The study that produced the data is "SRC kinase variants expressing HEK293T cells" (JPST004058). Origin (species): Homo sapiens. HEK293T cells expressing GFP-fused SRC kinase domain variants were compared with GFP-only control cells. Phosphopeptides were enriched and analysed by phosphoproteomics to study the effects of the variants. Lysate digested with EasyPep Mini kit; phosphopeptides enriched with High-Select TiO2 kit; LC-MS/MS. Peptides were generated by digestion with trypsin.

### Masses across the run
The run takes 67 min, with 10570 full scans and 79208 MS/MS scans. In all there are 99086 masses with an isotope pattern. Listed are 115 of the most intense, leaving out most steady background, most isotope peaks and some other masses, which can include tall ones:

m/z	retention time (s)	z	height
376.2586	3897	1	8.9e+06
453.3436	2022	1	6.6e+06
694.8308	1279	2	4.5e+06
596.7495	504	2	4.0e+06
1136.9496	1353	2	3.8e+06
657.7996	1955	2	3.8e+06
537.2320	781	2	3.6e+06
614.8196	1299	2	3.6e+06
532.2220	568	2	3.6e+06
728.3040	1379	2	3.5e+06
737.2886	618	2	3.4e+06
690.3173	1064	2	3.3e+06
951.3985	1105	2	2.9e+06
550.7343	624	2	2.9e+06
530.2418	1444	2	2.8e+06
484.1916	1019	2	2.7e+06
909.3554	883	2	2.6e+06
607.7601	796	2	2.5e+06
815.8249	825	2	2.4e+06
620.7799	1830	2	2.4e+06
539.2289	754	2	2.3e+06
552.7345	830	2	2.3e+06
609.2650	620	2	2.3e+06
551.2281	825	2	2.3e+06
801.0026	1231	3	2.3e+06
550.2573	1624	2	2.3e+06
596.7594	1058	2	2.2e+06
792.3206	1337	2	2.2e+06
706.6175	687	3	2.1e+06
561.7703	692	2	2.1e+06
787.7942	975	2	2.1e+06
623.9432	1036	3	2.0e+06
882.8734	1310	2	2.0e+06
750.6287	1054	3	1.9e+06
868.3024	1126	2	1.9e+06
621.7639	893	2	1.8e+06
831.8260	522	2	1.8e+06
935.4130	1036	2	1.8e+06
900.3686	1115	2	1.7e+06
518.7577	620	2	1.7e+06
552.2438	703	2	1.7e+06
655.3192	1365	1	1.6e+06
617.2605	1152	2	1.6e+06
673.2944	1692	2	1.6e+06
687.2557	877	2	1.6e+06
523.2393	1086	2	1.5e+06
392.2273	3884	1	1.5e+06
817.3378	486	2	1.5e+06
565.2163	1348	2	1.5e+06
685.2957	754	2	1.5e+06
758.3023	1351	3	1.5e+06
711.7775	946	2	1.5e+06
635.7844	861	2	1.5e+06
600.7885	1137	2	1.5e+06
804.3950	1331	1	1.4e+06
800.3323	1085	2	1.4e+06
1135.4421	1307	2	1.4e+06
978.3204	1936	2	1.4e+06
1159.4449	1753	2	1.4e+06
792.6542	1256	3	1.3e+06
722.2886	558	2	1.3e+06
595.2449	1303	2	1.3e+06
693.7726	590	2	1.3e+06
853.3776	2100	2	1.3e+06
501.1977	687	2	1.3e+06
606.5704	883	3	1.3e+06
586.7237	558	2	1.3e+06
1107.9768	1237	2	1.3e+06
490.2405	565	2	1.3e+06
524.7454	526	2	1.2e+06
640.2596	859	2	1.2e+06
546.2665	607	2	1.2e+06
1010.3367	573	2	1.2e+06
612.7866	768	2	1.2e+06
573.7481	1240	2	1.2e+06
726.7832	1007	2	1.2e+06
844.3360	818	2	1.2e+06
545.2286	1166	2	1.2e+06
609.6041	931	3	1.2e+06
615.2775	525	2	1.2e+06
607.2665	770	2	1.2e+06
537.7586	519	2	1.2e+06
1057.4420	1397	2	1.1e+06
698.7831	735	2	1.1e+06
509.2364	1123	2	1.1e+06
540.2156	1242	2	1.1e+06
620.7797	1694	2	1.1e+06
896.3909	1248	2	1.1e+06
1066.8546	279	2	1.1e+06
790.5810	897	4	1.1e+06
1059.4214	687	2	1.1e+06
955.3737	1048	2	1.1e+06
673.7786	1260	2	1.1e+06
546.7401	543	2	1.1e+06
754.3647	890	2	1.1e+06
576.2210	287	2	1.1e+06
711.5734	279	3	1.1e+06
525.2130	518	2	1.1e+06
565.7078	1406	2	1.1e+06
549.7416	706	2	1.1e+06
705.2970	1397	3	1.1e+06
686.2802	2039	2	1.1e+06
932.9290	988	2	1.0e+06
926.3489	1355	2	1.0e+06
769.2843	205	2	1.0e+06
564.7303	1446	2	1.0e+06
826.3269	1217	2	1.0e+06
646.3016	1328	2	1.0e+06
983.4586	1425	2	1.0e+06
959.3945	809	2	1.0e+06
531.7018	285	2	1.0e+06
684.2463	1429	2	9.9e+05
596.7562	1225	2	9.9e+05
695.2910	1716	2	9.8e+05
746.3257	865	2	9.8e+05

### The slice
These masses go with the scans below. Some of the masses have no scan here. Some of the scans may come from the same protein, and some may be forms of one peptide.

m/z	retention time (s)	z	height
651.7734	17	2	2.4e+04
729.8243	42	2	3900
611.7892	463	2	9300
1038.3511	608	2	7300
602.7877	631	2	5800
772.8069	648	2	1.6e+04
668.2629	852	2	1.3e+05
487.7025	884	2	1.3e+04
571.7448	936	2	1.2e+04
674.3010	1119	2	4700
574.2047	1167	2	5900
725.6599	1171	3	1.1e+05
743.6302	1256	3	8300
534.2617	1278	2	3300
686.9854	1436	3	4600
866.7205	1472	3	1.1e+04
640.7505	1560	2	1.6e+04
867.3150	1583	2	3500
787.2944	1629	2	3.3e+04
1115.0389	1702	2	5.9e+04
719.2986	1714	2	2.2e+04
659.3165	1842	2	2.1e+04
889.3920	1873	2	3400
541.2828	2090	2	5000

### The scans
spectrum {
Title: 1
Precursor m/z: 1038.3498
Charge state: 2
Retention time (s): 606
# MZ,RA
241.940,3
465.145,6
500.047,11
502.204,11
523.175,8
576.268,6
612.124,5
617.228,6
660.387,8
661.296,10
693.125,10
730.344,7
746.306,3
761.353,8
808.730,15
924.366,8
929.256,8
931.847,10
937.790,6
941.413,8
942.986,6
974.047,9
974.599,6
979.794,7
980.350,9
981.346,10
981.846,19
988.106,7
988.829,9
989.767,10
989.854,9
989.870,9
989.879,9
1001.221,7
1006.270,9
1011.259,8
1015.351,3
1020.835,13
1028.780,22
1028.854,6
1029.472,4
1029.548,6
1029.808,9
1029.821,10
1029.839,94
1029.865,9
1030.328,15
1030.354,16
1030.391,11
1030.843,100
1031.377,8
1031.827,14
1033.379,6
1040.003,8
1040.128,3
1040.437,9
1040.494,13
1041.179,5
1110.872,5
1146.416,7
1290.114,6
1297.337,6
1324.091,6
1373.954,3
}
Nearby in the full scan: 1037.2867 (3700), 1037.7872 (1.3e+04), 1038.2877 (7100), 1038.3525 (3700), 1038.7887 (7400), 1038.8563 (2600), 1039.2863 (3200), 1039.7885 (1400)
Assigned peaks: no ion series assigned
Proposed sequence: not identified

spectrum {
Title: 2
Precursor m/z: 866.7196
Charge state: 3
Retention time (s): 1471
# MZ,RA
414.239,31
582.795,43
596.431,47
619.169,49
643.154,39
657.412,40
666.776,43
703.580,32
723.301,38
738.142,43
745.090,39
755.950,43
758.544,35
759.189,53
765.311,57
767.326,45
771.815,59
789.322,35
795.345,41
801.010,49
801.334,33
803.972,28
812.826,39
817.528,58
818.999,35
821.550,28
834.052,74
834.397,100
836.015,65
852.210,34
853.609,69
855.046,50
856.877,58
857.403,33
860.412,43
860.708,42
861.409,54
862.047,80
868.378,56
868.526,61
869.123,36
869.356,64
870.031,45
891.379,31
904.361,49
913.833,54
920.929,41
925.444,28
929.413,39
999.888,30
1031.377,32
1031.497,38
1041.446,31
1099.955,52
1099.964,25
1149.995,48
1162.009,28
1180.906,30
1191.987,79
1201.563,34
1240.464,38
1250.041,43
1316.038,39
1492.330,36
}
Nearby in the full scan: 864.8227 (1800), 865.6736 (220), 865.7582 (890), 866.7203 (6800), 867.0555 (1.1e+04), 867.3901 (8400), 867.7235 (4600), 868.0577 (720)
Assigned peaks:
789.322 → y5
723.301 → y10++
856.877 → y13++ +PVA
920.929 → y14++ +K
1149.995 → y17++ +TNY[+79.9663]
1250.041 → y19++ +VT
1191.987 → y18-NH3++
834.052 → p-H3PO4+++
860.708 → p-H2O+++
Proposed sequence: VVTTNY[+79.9663]KPVANHQYNIEY[+79.9663]ER
Assignment confidence: moderate, 75%
Runners-up: VVTTNY[+79.9663]KPVANHQY[+79.9663]NIEYER, very low, 10%
Same sequence; the site is what is uncertain.

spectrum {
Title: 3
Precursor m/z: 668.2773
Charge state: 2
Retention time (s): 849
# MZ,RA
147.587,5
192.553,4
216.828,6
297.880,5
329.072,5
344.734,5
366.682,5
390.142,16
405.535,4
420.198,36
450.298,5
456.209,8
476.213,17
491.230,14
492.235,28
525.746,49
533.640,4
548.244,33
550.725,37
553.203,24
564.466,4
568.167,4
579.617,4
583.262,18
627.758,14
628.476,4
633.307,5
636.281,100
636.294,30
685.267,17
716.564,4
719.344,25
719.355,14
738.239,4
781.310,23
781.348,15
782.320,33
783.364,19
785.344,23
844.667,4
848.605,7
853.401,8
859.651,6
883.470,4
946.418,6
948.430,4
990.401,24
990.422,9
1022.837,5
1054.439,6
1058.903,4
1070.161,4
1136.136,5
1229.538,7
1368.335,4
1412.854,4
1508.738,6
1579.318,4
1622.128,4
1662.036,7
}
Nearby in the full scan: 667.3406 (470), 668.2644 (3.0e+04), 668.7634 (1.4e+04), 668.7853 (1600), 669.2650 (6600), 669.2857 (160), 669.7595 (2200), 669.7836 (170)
Assigned peaks:
390.142 → y2 +Y[+79.9663]K
553.203 → y3 +Y
781.310 → y5 +EV
946.418 → b8
550.725 → y8-NH3++
420.198 → b4-CH4SO
719.344 → b7-CH4SO
636.281 → p-CH4SO++
Proposed sequence: AM[+15.9949]QHAEVYY[+79.9663]K
Assignment confidence: high, 90%
Runners-up: nothing close

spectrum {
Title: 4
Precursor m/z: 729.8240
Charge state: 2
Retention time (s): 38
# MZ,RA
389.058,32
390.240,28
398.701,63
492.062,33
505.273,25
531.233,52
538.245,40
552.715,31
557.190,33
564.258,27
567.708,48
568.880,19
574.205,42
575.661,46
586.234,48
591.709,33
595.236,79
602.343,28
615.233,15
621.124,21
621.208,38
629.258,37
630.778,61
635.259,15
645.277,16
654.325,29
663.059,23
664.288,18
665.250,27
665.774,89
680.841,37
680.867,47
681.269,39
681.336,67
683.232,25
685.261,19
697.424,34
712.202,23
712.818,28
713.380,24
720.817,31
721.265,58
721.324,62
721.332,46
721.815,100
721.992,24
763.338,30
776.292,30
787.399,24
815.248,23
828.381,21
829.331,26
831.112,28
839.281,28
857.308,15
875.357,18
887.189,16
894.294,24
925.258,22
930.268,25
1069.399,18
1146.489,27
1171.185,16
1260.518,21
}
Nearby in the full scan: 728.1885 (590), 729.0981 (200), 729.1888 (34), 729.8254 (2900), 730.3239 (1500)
Assigned peaks:
390.240 → y3 +SKR
505.273 → y4 +D
665.774 → y11++
857.308 → b7
1069.399 → b9 +PD
680.841 → p-H3PO4++
720.817 → p-H2O++
Proposed sequence: KADGY[+79.9663]NQPDSKR
Assignment confidence: high, 90%
Runners-up: nothing close

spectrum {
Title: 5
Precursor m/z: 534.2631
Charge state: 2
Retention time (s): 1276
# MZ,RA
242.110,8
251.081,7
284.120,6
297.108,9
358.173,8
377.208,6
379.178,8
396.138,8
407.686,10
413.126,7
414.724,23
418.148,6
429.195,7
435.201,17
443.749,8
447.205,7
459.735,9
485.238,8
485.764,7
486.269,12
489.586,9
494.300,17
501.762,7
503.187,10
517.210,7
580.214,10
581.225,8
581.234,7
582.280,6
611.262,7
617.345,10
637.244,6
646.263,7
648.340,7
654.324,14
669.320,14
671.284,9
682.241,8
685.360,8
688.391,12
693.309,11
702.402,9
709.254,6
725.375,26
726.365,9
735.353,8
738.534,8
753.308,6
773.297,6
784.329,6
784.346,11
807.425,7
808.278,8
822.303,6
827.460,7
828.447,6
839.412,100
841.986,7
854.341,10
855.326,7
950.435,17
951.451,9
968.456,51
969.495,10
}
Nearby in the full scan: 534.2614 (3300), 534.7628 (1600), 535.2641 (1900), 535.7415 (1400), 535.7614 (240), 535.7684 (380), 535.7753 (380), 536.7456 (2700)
Assigned peaks:
494.300 → y4
725.375 → y6 +AC[+57.0215]
839.412 → y7 +N
968.456 → y8 +E
Proposed sequence: VENAC[+57.0215]YALK
Assignment confidence: very high, 99%
Runners-up: nothing close

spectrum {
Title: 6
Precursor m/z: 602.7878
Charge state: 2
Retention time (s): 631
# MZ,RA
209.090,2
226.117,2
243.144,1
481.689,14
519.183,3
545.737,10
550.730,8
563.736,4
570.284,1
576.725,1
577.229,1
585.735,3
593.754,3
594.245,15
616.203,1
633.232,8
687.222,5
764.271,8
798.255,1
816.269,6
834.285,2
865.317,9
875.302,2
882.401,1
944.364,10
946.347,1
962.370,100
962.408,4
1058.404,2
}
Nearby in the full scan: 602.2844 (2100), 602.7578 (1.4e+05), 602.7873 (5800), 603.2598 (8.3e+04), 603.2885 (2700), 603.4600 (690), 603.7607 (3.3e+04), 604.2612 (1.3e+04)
Assigned peaks:
962.408 → y8
243.144 → b2 +KN
226.117 → b2-NH3
Proposed sequence: KNPVTSTY[+79.9663]SK
Assignment confidence: very low, 25%
Runners-up: KNPVTSTYS[+79.9663]K, very low, 15%; KNPVTS[+79.9663]TYSK, very low, 10%; KNPVTST[+79.9663]YSK, very low, 5%
Same sequence; the site is what is uncertain.

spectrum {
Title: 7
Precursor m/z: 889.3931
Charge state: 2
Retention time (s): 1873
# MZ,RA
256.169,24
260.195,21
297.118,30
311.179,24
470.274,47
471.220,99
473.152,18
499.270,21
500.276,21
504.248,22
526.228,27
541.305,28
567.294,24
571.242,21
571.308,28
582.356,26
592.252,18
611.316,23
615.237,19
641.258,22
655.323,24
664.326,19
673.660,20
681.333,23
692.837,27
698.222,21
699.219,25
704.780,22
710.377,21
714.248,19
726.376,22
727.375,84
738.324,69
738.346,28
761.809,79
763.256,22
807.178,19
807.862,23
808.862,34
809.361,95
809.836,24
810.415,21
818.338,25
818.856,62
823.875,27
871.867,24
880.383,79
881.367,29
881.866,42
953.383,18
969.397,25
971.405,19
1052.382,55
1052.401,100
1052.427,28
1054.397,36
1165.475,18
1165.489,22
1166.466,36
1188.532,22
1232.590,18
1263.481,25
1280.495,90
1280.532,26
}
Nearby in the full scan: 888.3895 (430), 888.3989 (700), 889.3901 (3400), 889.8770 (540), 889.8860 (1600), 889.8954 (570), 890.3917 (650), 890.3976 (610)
Assigned peaks:
260.195 → y2 +LK
738.324 → y6
809.361 → y7 +A
1052.401 → y8 +Y[+79.9663]
1165.475 → y9 +I
1280.495 → y10 +D
704.780 → y12++ +GA
761.809 → y13++ +N
818.338 → y14++ +L
256.169 → b3 +AAL
726.376 → b8
969.397 → b9 +Y[+79.9663]
504.248 → y4-NH3
1263.481 → y10-NH3
809.836 → y14-NH3++
880.383 → p-H2O++
Proposed sequence: AALNGADIY[+79.9663]AGC[+57.0215]C[+57.0215]TLK
Assignment confidence: very high, 99%
Runners-up: nothing close

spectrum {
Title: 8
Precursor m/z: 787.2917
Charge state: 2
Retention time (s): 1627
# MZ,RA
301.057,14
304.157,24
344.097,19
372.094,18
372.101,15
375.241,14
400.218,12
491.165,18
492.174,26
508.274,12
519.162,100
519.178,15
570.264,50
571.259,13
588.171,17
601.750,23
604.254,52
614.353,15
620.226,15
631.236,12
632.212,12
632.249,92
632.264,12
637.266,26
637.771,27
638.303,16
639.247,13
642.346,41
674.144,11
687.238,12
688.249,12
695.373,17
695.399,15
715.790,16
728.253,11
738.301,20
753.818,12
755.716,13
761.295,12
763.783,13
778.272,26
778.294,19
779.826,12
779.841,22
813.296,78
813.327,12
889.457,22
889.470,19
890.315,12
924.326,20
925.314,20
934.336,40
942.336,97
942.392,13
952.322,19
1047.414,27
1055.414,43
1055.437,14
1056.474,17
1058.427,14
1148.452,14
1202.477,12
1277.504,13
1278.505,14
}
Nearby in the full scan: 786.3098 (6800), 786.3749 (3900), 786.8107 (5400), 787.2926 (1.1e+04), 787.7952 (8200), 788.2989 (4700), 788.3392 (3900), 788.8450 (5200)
Assigned peaks:
304.157 → y2 +ER
570.264 → y4 +EH
813.296 → y5 +Y[+79.9663]
942.336 → y6 +E
1055.414 → y7 +I
1202.477 → y8 +F
601.750 → y8++
637.266 → y9++ +A
301.057 → b2 +GY[+79.9663]
372.094 → b3 +A
519.162 → b4 +F
632.249 → b5 +I
761.295 → b6 +E
924.326 → y6-H2O
925.314 → y6-NH3
344.097 → a3
491.165 → a4
604.254 → a5
738.301 → p-H3PO4++
778.294 → p-H2O++
637.771 → y9++ isotope
Proposed sequence: GY[+79.9663]AFIEY[+79.9663]EHER
Assignment confidence: very high, 99%
Runners-up: nothing close

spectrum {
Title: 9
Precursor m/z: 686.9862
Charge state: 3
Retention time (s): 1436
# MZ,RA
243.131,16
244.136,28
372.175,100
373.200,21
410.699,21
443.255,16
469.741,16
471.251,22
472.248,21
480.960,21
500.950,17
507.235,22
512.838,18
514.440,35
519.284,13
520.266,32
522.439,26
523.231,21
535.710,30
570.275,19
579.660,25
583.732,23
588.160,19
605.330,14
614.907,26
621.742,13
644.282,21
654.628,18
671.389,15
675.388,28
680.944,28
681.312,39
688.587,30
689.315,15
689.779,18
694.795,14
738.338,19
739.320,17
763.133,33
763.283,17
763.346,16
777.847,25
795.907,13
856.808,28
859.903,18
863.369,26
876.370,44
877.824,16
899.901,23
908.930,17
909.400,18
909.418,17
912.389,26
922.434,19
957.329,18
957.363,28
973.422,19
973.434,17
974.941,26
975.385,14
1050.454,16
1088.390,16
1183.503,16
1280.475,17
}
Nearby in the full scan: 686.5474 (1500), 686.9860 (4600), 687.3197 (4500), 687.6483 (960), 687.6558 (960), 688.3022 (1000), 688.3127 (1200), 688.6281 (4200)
Assigned peaks:
469.741 → y8++
694.795 → y12++
973.434 → y17++
243.131 → b2 +IE
372.175 → b3 +E
471.251 → b4 +V
689.315 → y13-H3PO4++
899.901 → y16-H2O++
681.312 → p-NH3+++
Proposed sequence: IEEVLSPEGS[+79.9663]PSKS[+79.9663]PSKK
Assignment confidence: low, 45%
Runners-up: IEEVLSPEGSPSKS[+79.9663]PS[+79.9663]KK, very low, 10%; IEEVLSPEGS[+79.9663]PS[+79.9663]KSPSKK, very low, 10%; IEEVLSPEGS[+79.9663]PSKSPS[+79.9663]KK, very low, 10%
Same sequence; the site is what is uncertain.

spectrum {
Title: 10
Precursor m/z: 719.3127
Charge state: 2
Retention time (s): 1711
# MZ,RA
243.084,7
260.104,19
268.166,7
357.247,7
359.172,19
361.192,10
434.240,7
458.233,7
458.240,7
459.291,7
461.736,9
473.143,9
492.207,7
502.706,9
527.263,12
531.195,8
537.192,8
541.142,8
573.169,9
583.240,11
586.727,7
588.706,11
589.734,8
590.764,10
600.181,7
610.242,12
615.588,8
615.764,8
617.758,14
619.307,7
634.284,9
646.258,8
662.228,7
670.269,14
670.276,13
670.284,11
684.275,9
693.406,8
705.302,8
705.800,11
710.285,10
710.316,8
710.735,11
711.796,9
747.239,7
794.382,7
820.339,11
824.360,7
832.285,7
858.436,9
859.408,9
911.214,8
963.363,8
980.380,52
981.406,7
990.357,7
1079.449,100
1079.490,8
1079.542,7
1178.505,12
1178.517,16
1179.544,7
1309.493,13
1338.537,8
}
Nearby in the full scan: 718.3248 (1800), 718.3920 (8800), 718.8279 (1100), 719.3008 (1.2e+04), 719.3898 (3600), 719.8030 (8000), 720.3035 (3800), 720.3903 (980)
Assigned peaks:
820.339 → y6
980.380 → y7 +C[+57.0215]
1079.449 → y8 +V
1178.517 → y9 +V
1338.537 → y10 +C[+57.0215]
260.104 → b2 +VC[+57.0215]
359.172 → b3 +V
458.240 → b4 +V
990.357 → b7 +C[+57.0215]Y[+79.9663]E
963.363 → y7-NH3
710.316 → p-H2O++
Proposed sequence: VC[+57.0215]VVC[+57.0215]Y[+79.9663]ETISK
Assignment confidence: very high, 99%
Runners-up: nothing close

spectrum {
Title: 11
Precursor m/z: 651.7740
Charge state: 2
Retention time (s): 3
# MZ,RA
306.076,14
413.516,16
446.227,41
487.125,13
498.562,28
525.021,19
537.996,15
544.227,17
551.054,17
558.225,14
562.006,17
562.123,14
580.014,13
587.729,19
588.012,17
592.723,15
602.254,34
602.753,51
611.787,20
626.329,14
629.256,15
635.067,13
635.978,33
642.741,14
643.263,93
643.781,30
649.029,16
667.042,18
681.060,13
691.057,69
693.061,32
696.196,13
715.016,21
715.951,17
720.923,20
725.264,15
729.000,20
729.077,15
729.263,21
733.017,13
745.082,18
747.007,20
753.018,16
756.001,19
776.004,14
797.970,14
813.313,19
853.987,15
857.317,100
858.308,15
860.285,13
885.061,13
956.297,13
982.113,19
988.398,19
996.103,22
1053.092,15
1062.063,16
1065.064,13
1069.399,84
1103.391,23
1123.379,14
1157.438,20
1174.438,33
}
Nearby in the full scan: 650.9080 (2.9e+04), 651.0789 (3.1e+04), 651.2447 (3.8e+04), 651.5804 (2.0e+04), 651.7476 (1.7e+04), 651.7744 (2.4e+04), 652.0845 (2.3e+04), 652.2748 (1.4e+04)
Compared with scan 4, the neutral mass is about 156.10 Da lighter. Recurring here: that scan's b7 and b9. Moved by the same mass, divided by the ion's charge: scan 4's y11++ to 587.729 (y10++ here).
Assigned peaks:
446.227 → y4
1103.391 → y9
1174.438 → y10 +A
587.729 → y10++
729.263 → b6
857.317 → b7 +Q
1069.399 → b9 +PD
643.263 → p-NH3++
487.125 → internal ADGY[+79.9663]
Proposed sequence: KADGY[+79.9663]NQPDSK
Assignment confidence: very high, 99%
Runners-up: nothing close

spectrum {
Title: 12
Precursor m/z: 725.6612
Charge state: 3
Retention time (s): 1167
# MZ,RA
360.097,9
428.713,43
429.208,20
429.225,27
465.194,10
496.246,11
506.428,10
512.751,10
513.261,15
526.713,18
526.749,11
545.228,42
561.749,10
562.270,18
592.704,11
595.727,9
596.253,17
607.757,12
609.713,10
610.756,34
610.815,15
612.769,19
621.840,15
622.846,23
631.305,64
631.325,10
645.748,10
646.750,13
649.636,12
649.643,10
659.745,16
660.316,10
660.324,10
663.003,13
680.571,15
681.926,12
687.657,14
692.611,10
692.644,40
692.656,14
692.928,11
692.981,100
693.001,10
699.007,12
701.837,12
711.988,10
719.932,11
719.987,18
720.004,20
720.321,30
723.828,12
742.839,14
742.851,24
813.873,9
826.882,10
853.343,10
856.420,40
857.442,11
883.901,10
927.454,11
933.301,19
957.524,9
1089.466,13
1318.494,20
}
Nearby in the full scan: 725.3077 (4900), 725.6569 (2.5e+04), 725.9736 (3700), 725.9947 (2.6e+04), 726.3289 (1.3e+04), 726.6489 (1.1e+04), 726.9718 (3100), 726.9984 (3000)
Assigned peaks:
957.524 → y9
621.840 → y11++ +ER
933.301 → b7
609.713 → b9++ +ER
693.001 → p-H3PO4+++
719.987 → p-NH3+++
720.321 → p-NH3+++ isotope
Proposed sequence: DDTSRY[+79.9663]DERPGPSPLPHR
Assignment confidence: very low, 35%
Runners-up: DDTS[+79.9663]RYDERPGPSPLPHR, very low, 15%; DDT[+79.9663]SRYDERPGPSPLPHR, very low, 5%
Same sequence; the site is what is uncertain.

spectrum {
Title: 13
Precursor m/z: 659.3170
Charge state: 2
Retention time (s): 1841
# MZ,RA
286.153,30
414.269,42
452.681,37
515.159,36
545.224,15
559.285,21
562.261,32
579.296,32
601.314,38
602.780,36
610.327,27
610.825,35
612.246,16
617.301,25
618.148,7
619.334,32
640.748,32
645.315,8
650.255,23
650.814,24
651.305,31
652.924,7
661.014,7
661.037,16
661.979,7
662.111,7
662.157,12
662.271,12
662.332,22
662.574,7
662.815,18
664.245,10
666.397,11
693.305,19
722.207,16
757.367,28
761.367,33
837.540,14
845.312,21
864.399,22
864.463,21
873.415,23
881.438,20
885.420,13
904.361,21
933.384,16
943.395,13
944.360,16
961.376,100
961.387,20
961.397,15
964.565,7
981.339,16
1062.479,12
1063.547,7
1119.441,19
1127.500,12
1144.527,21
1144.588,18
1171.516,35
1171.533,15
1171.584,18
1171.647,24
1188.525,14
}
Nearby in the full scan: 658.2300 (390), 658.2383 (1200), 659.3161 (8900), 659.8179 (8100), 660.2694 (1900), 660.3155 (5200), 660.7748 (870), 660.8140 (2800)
Assigned peaks:
414.269 → y4
885.420 → y7 +EVY[+79.9663]
286.153 → b2 +RE
562.261 → b4 +FE
904.361 → b6 +VY[+79.9663]
452.681 → b6++
961.376 → b7 +G
1171.516 → b9 +PI
944.360 → b7-NH3
933.384 → a7
610.327 → p-H3PO4++
650.814 → p-NH3++
610.825 → p-H3PO4++ isotope
Proposed sequence: REFEVY[+79.9663]GPIK
Assignment confidence: very high, 99%
Runners-up: nothing close

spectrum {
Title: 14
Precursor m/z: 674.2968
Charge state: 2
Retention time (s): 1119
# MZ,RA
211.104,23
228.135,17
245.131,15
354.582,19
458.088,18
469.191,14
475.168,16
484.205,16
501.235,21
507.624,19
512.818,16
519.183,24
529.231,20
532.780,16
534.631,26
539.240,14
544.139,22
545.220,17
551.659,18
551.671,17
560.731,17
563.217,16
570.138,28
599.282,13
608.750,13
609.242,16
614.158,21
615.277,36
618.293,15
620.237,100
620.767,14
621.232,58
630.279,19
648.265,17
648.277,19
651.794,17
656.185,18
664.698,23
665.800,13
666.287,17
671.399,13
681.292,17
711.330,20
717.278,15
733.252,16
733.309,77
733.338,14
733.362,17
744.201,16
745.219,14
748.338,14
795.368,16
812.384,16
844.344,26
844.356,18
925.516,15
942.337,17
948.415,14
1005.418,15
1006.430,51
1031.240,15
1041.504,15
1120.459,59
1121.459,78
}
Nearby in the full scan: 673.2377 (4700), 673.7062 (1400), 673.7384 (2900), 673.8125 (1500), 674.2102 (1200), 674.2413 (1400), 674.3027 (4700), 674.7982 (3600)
Assigned peaks:
519.183 → y3 +Y[+79.9663]EK
620.237 → y4 +T
733.309 → y5 +I
948.415 → y7 +SQ
1005.418 → y8 +G
1120.459 → y9 +D
560.731 → y9++
228.135 → b2 +LN
615.277 → b6
844.344 → y6-NH3
608.750 → y10-H2O++
609.242 → y10-NH3++
211.104 → b2-NH3
711.330 → b7-NH3
812.384 → b8-NH3
1121.459 → y9 isotope
Proposed sequence: LNDGSQITY[+79.9663]EK
Assignment confidence: very high, 99%
Runners-up: nothing close

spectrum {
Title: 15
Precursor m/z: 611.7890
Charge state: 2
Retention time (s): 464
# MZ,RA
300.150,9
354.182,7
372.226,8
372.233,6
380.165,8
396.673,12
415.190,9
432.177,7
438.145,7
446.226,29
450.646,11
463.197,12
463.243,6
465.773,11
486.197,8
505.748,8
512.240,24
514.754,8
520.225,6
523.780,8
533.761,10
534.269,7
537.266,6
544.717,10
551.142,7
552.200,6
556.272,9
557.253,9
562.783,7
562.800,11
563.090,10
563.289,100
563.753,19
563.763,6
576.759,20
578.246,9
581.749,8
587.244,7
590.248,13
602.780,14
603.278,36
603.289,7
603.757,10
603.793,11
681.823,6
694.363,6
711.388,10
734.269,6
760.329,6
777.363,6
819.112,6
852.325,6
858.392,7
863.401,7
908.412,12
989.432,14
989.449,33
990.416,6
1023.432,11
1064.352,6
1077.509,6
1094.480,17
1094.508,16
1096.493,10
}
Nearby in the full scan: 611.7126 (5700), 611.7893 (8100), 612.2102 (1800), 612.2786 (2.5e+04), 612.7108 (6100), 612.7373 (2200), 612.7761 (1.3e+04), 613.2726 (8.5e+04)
Relative to scan 11, the neutral mass is about 79.97 Da lighter. The peaks in common include scan 11's y4. Shifted by that mass: scan 11's b7 to 777.363, b9 to 989.432, y9 to 1023.432, y10 to 1094.480.
Assigned peaks:
446.226 → y4
908.412 → y8
1023.432 → y9 +D
1094.480 → y10 +A
777.363 → b7
989.432 → b9 +PD
556.272 → y5-H2O
557.253 → y5-NH3
354.182 → b4-H2O
760.329 → b7-NH3
602.780 → p-H2O++
603.278 → p-NH3++
463.197 → internal GYNQ
Proposed sequence: KADGYNQPDSK
Assignment confidence: very high, 99%
Runners-up: nothing close

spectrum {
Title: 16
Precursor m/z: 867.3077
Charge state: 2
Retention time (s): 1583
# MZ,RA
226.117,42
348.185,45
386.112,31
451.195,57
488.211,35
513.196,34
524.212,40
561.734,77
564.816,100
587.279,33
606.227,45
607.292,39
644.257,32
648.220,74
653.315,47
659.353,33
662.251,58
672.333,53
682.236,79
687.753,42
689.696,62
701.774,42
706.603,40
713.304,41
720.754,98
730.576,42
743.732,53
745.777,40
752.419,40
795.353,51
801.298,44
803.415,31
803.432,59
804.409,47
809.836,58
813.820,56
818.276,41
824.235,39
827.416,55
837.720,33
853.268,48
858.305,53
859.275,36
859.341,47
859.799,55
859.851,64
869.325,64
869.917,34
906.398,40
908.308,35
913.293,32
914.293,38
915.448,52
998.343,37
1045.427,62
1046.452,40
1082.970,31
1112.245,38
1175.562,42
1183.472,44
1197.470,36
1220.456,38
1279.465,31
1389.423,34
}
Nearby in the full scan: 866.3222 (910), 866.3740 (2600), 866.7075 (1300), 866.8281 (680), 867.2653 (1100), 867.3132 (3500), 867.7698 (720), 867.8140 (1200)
Assigned peaks:
348.185 → y3 +SNK
607.292 → y5 +C[+57.0215]V
1279.465 → y11
824.235 → b6
858.305 → p-H2O++
Proposed sequence: FFC[+57.0215]S[+79.9663]SDSTDC[+57.0215]VSNK
Assignment confidence: very low, 30%
Runners-up: FFC[+57.0215]SSDS[+79.9663]TDC[+57.0215]VSNK, very low, 30%; FFC[+57.0215]SS[+79.9663]DSTDC[+57.0215]VSNK, very low, 20%; FFC[+57.0215]SSDST[+79.9663]DC[+57.0215]VSNK, very low, 5%
Same sequence; the site is what is uncertain.

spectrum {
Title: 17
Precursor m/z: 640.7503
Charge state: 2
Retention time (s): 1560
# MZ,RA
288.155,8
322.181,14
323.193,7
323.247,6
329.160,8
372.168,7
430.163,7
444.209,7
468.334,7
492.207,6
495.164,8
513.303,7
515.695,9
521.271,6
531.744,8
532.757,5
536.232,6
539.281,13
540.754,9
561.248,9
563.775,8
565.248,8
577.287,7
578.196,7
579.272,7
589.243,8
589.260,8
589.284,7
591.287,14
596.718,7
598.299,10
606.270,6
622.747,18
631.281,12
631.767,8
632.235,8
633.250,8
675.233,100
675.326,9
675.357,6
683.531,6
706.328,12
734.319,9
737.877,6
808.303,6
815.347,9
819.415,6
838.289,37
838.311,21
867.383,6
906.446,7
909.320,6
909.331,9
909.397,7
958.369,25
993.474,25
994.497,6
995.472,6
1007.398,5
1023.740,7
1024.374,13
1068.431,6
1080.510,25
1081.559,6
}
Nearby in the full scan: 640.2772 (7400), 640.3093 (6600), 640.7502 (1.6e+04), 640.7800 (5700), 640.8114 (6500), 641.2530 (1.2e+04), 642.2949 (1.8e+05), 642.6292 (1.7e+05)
Assigned peaks:
675.233 → y4
838.289 → y5 +Y
909.331 → y6 +A
372.168 → b3 +AWN
606.270 → b5 +AY
596.718 → y8-NH3++
589.243 → b5-NH3
632.235 → p-NH3++
Proposed sequence: AWNAYPY[+79.9663]C[+57.0215]R
Assignment confidence: high, 90%
Runners-up: nothing close

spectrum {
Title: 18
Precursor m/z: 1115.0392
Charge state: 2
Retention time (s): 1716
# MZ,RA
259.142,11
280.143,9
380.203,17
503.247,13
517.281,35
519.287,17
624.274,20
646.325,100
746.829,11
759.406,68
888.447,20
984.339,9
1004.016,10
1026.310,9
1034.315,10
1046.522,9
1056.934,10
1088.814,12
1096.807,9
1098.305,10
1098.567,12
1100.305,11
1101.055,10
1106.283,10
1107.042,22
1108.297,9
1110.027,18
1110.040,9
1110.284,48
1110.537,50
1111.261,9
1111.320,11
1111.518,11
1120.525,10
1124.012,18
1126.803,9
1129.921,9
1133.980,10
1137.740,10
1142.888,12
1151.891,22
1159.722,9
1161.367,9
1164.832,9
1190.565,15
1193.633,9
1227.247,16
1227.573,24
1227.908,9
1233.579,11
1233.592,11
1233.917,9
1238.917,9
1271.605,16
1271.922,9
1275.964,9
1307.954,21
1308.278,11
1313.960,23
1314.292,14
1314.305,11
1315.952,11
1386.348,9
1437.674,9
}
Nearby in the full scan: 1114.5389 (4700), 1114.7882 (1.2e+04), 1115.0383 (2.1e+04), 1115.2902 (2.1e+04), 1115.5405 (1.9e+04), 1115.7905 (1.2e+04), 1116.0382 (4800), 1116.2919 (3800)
Assigned peaks: no ion series assigned
Proposed sequence: not identified

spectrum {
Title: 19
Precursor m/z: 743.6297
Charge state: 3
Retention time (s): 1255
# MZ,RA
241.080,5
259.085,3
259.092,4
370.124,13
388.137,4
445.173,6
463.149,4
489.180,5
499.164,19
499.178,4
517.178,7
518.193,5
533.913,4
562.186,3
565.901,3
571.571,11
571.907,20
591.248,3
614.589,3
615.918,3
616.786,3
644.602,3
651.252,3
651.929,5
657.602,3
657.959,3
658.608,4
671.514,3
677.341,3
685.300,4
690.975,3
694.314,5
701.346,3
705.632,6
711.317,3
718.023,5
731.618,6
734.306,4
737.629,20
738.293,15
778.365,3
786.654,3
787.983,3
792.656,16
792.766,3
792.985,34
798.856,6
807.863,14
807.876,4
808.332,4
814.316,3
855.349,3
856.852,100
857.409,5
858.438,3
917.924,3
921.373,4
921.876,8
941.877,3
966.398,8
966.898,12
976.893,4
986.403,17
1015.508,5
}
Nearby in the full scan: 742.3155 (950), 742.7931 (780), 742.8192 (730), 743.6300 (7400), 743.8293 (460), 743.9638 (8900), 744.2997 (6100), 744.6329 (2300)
Assigned peaks:
591.248 → y9++
685.300 → y11++ +TS
808.332 → y13++ +MD
856.852 → y14++ +P
921.373 → y15++ +E
614.589 → y15+++
657.602 → y16+++ +E
259.092 → b2 +EE
388.137 → b3 +E
517.178 → b4 +E
734.306 → y12-NH3++
976.893 → y16-H2O++
241.080 → b2-H2O
370.124 → b3-H2O
499.164 → b4-H2O
489.180 → a4
737.629 → p-H2O+++
445.173 → internal PMDT
921.876 → y15++ isotope
Proposed sequence: EEEEPMDTSSVTHTEHY[+79.9663]K
Assignment confidence: low, 40%
Runners-up: EEEEPMDTSSVTHT[+79.9663]EHYK, very low, 15%; EEEEPMDTSS[+79.9663]VTHTEHYK, very low, 15%; EEEEPMDTSSVT[+79.9663]HTEHYK, very low, 10%
Same sequence; the site is what is uncertain.

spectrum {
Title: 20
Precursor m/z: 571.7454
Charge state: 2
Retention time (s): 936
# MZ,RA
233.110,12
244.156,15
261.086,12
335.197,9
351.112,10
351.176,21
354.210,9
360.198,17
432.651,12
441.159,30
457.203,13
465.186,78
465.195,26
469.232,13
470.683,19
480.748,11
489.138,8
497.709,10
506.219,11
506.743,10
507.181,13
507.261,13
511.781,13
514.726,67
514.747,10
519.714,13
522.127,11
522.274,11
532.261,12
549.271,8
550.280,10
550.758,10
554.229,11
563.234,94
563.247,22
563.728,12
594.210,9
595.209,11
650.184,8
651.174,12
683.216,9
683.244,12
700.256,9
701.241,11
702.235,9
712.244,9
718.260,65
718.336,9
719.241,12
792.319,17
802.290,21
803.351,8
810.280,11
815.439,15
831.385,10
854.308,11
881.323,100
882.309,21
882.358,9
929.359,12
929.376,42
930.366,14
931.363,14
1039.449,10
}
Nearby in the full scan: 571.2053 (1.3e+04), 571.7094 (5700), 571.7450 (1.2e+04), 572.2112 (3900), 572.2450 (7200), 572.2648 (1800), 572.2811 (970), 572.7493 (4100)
Assigned peaks:
549.271 → y4
792.319 → y5 +Y[+79.9663]
929.376 → y6 +H
465.186 → y6++
514.726 → y7++ +V
351.176 → b3 +NVH
594.210 → b4 +Y[+79.9663]
532.261 → y4-NH3
506.219 → y7-NH3++
563.234 → p-NH3++
Proposed sequence: NVHY[+79.9663]C[+57.0215]TLR
Assignment confidence: very high, 99%
Runners-up: nothing close

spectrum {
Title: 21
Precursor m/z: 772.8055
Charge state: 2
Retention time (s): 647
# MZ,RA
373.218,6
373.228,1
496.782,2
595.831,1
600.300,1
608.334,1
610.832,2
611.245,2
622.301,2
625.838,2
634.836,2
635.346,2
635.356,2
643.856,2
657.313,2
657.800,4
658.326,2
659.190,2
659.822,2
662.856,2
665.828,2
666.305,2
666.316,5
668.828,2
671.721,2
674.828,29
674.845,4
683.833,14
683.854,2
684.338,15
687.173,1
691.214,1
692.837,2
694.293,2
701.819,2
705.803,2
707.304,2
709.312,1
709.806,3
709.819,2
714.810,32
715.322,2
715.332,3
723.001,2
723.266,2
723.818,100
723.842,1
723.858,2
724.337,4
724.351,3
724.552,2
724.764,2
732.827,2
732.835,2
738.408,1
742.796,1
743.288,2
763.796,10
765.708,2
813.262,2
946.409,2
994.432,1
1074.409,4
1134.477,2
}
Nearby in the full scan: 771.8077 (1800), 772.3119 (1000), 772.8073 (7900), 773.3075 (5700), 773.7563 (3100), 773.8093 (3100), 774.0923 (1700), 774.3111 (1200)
Assigned peaks: no ion series assigned
Proposed sequence: unassigned

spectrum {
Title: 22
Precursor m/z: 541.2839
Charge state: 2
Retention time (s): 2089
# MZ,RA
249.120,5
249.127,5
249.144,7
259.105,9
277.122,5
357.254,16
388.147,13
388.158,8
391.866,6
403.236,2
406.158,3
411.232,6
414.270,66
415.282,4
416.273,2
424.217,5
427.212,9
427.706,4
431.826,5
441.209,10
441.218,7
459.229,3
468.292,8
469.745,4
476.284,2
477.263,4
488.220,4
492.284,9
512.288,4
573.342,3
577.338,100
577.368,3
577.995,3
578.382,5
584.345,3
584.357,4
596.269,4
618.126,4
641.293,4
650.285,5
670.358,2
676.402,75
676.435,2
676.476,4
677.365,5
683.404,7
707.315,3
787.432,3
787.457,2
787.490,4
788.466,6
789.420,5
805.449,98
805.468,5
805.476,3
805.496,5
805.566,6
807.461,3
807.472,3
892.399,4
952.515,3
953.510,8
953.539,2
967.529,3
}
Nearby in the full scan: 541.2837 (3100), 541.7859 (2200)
Assigned peaks:
357.254 → y3 +PIK
414.270 → y4 +G
577.338 → y5 +Y
676.402 → y6 +V
805.449 → y7 +E
952.515 → y8 +F
277.122 → b2 +EF
406.158 → b3 +E
787.432 → y7-H2O
259.105 → b2-H2O
388.147 → b3-H2O
650.285 → b5-H2O
707.315 → b6-H2O
249.120 → a2
Proposed sequence: EFEVYGPIK
Assignment confidence: very high, 99%
Runners-up: nothing close

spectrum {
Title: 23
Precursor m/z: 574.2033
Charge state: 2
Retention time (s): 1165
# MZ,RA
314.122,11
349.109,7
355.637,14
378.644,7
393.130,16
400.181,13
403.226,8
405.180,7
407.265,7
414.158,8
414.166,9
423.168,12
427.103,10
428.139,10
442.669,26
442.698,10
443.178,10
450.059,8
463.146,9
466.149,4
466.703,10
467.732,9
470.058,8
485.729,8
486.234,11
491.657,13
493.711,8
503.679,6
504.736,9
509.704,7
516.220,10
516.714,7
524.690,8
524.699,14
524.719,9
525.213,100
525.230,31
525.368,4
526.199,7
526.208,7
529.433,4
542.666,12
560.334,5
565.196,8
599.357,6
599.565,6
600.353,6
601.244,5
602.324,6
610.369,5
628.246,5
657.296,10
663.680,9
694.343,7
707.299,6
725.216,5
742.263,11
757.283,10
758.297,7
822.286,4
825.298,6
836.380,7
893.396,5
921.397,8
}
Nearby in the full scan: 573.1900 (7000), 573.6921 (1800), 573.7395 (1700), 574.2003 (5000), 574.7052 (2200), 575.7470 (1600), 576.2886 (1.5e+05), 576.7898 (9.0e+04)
Assigned peaks: no ion series assigned
Proposed sequence: unassigned

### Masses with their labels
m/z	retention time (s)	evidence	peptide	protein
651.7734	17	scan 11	KADGY[+79.9663]NQPDSK	HNRNPR (or a close relative)
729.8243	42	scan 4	KADGY[+79.9663]NQPDSKR	HNRNPR (or a close relative)
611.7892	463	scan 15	KADGYNQPDSK	HNRNPR (or a close relative)
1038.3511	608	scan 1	unassigned	-
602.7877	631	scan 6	KNPVTSTY[+79.9663]SK (only a guess)	PRKAA1, if the peptide is right
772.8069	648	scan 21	unassigned	-
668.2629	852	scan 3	AM[+15.9949]QHAEVYY[+79.9663]K	PBDC1
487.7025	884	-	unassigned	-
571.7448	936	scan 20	NVHY[+79.9663]C[+57.0215]TLR	NELFB
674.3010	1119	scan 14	LNDGSQITY[+79.9663]EK	AIFM1
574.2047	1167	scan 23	unassigned	-
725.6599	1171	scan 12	DDTSRY[+79.9663]DERPGPSPLPHR (only a guess)	SNRNP70, if the peptide is right
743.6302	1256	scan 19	EEEEPMDTSSVTHTEHY[+79.9663]K (site uncertain)	HNRNPR
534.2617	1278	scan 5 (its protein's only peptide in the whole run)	VENAC[+57.0215]YALK	TSNAX (rests on one peptide)
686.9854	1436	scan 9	IEEVLSPEGS[+79.9663]PSKS[+79.9663]PSKK (only a guess)	ADD3, if the peptide is right
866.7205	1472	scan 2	VVTTNY[+79.9663]KPVANHQYNIEY[+79.9663]ER (site uncertain)	GTF2F2
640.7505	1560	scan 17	AWNAYPY[+79.9663]C[+57.0215]R	PITPNB (or a close relative)
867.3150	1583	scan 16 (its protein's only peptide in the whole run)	FFC[+57.0215]S[+79.9663]SDSTDC[+57.0215]VSNK (site uncertain)	EXO1 (rests on one peptide)
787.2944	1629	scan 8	GY[+79.9663]AFIEY[+79.9663]EHER	SNRNP70
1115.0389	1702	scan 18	unassigned	-
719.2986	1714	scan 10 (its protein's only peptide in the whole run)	VC[+57.0215]VVC[+57.0215]Y[+79.9663]ETISK	ZFYVE16 (rests on one peptide)
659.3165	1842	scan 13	REFEVY[+79.9663]GPIK	SNRNP70
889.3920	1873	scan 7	AALNGADIY[+79.9663]AGC[+57.0215]C[+57.0215]TLK	HNRNPLL
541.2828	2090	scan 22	EFEVYGPIK	SNRNP70

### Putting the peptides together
- Scans 4, 11, 15 and 19: 3 peptides of Heterogeneous nuclear ribonucleoprotein R (HNRNPR, O43390). These scans cover residues 14-31 and 574-585 of its 633 residues. 2 of the peptides could also come from a close relative.
- Scans 8, 13 and 22: 3 peptides of U1 small nuclear ribonucleoprotein 70 kDa (SNRNP70, P08621). These scans cover residues 121-130 and 145-155 of its 437 residues. Scan 12 may belong here too.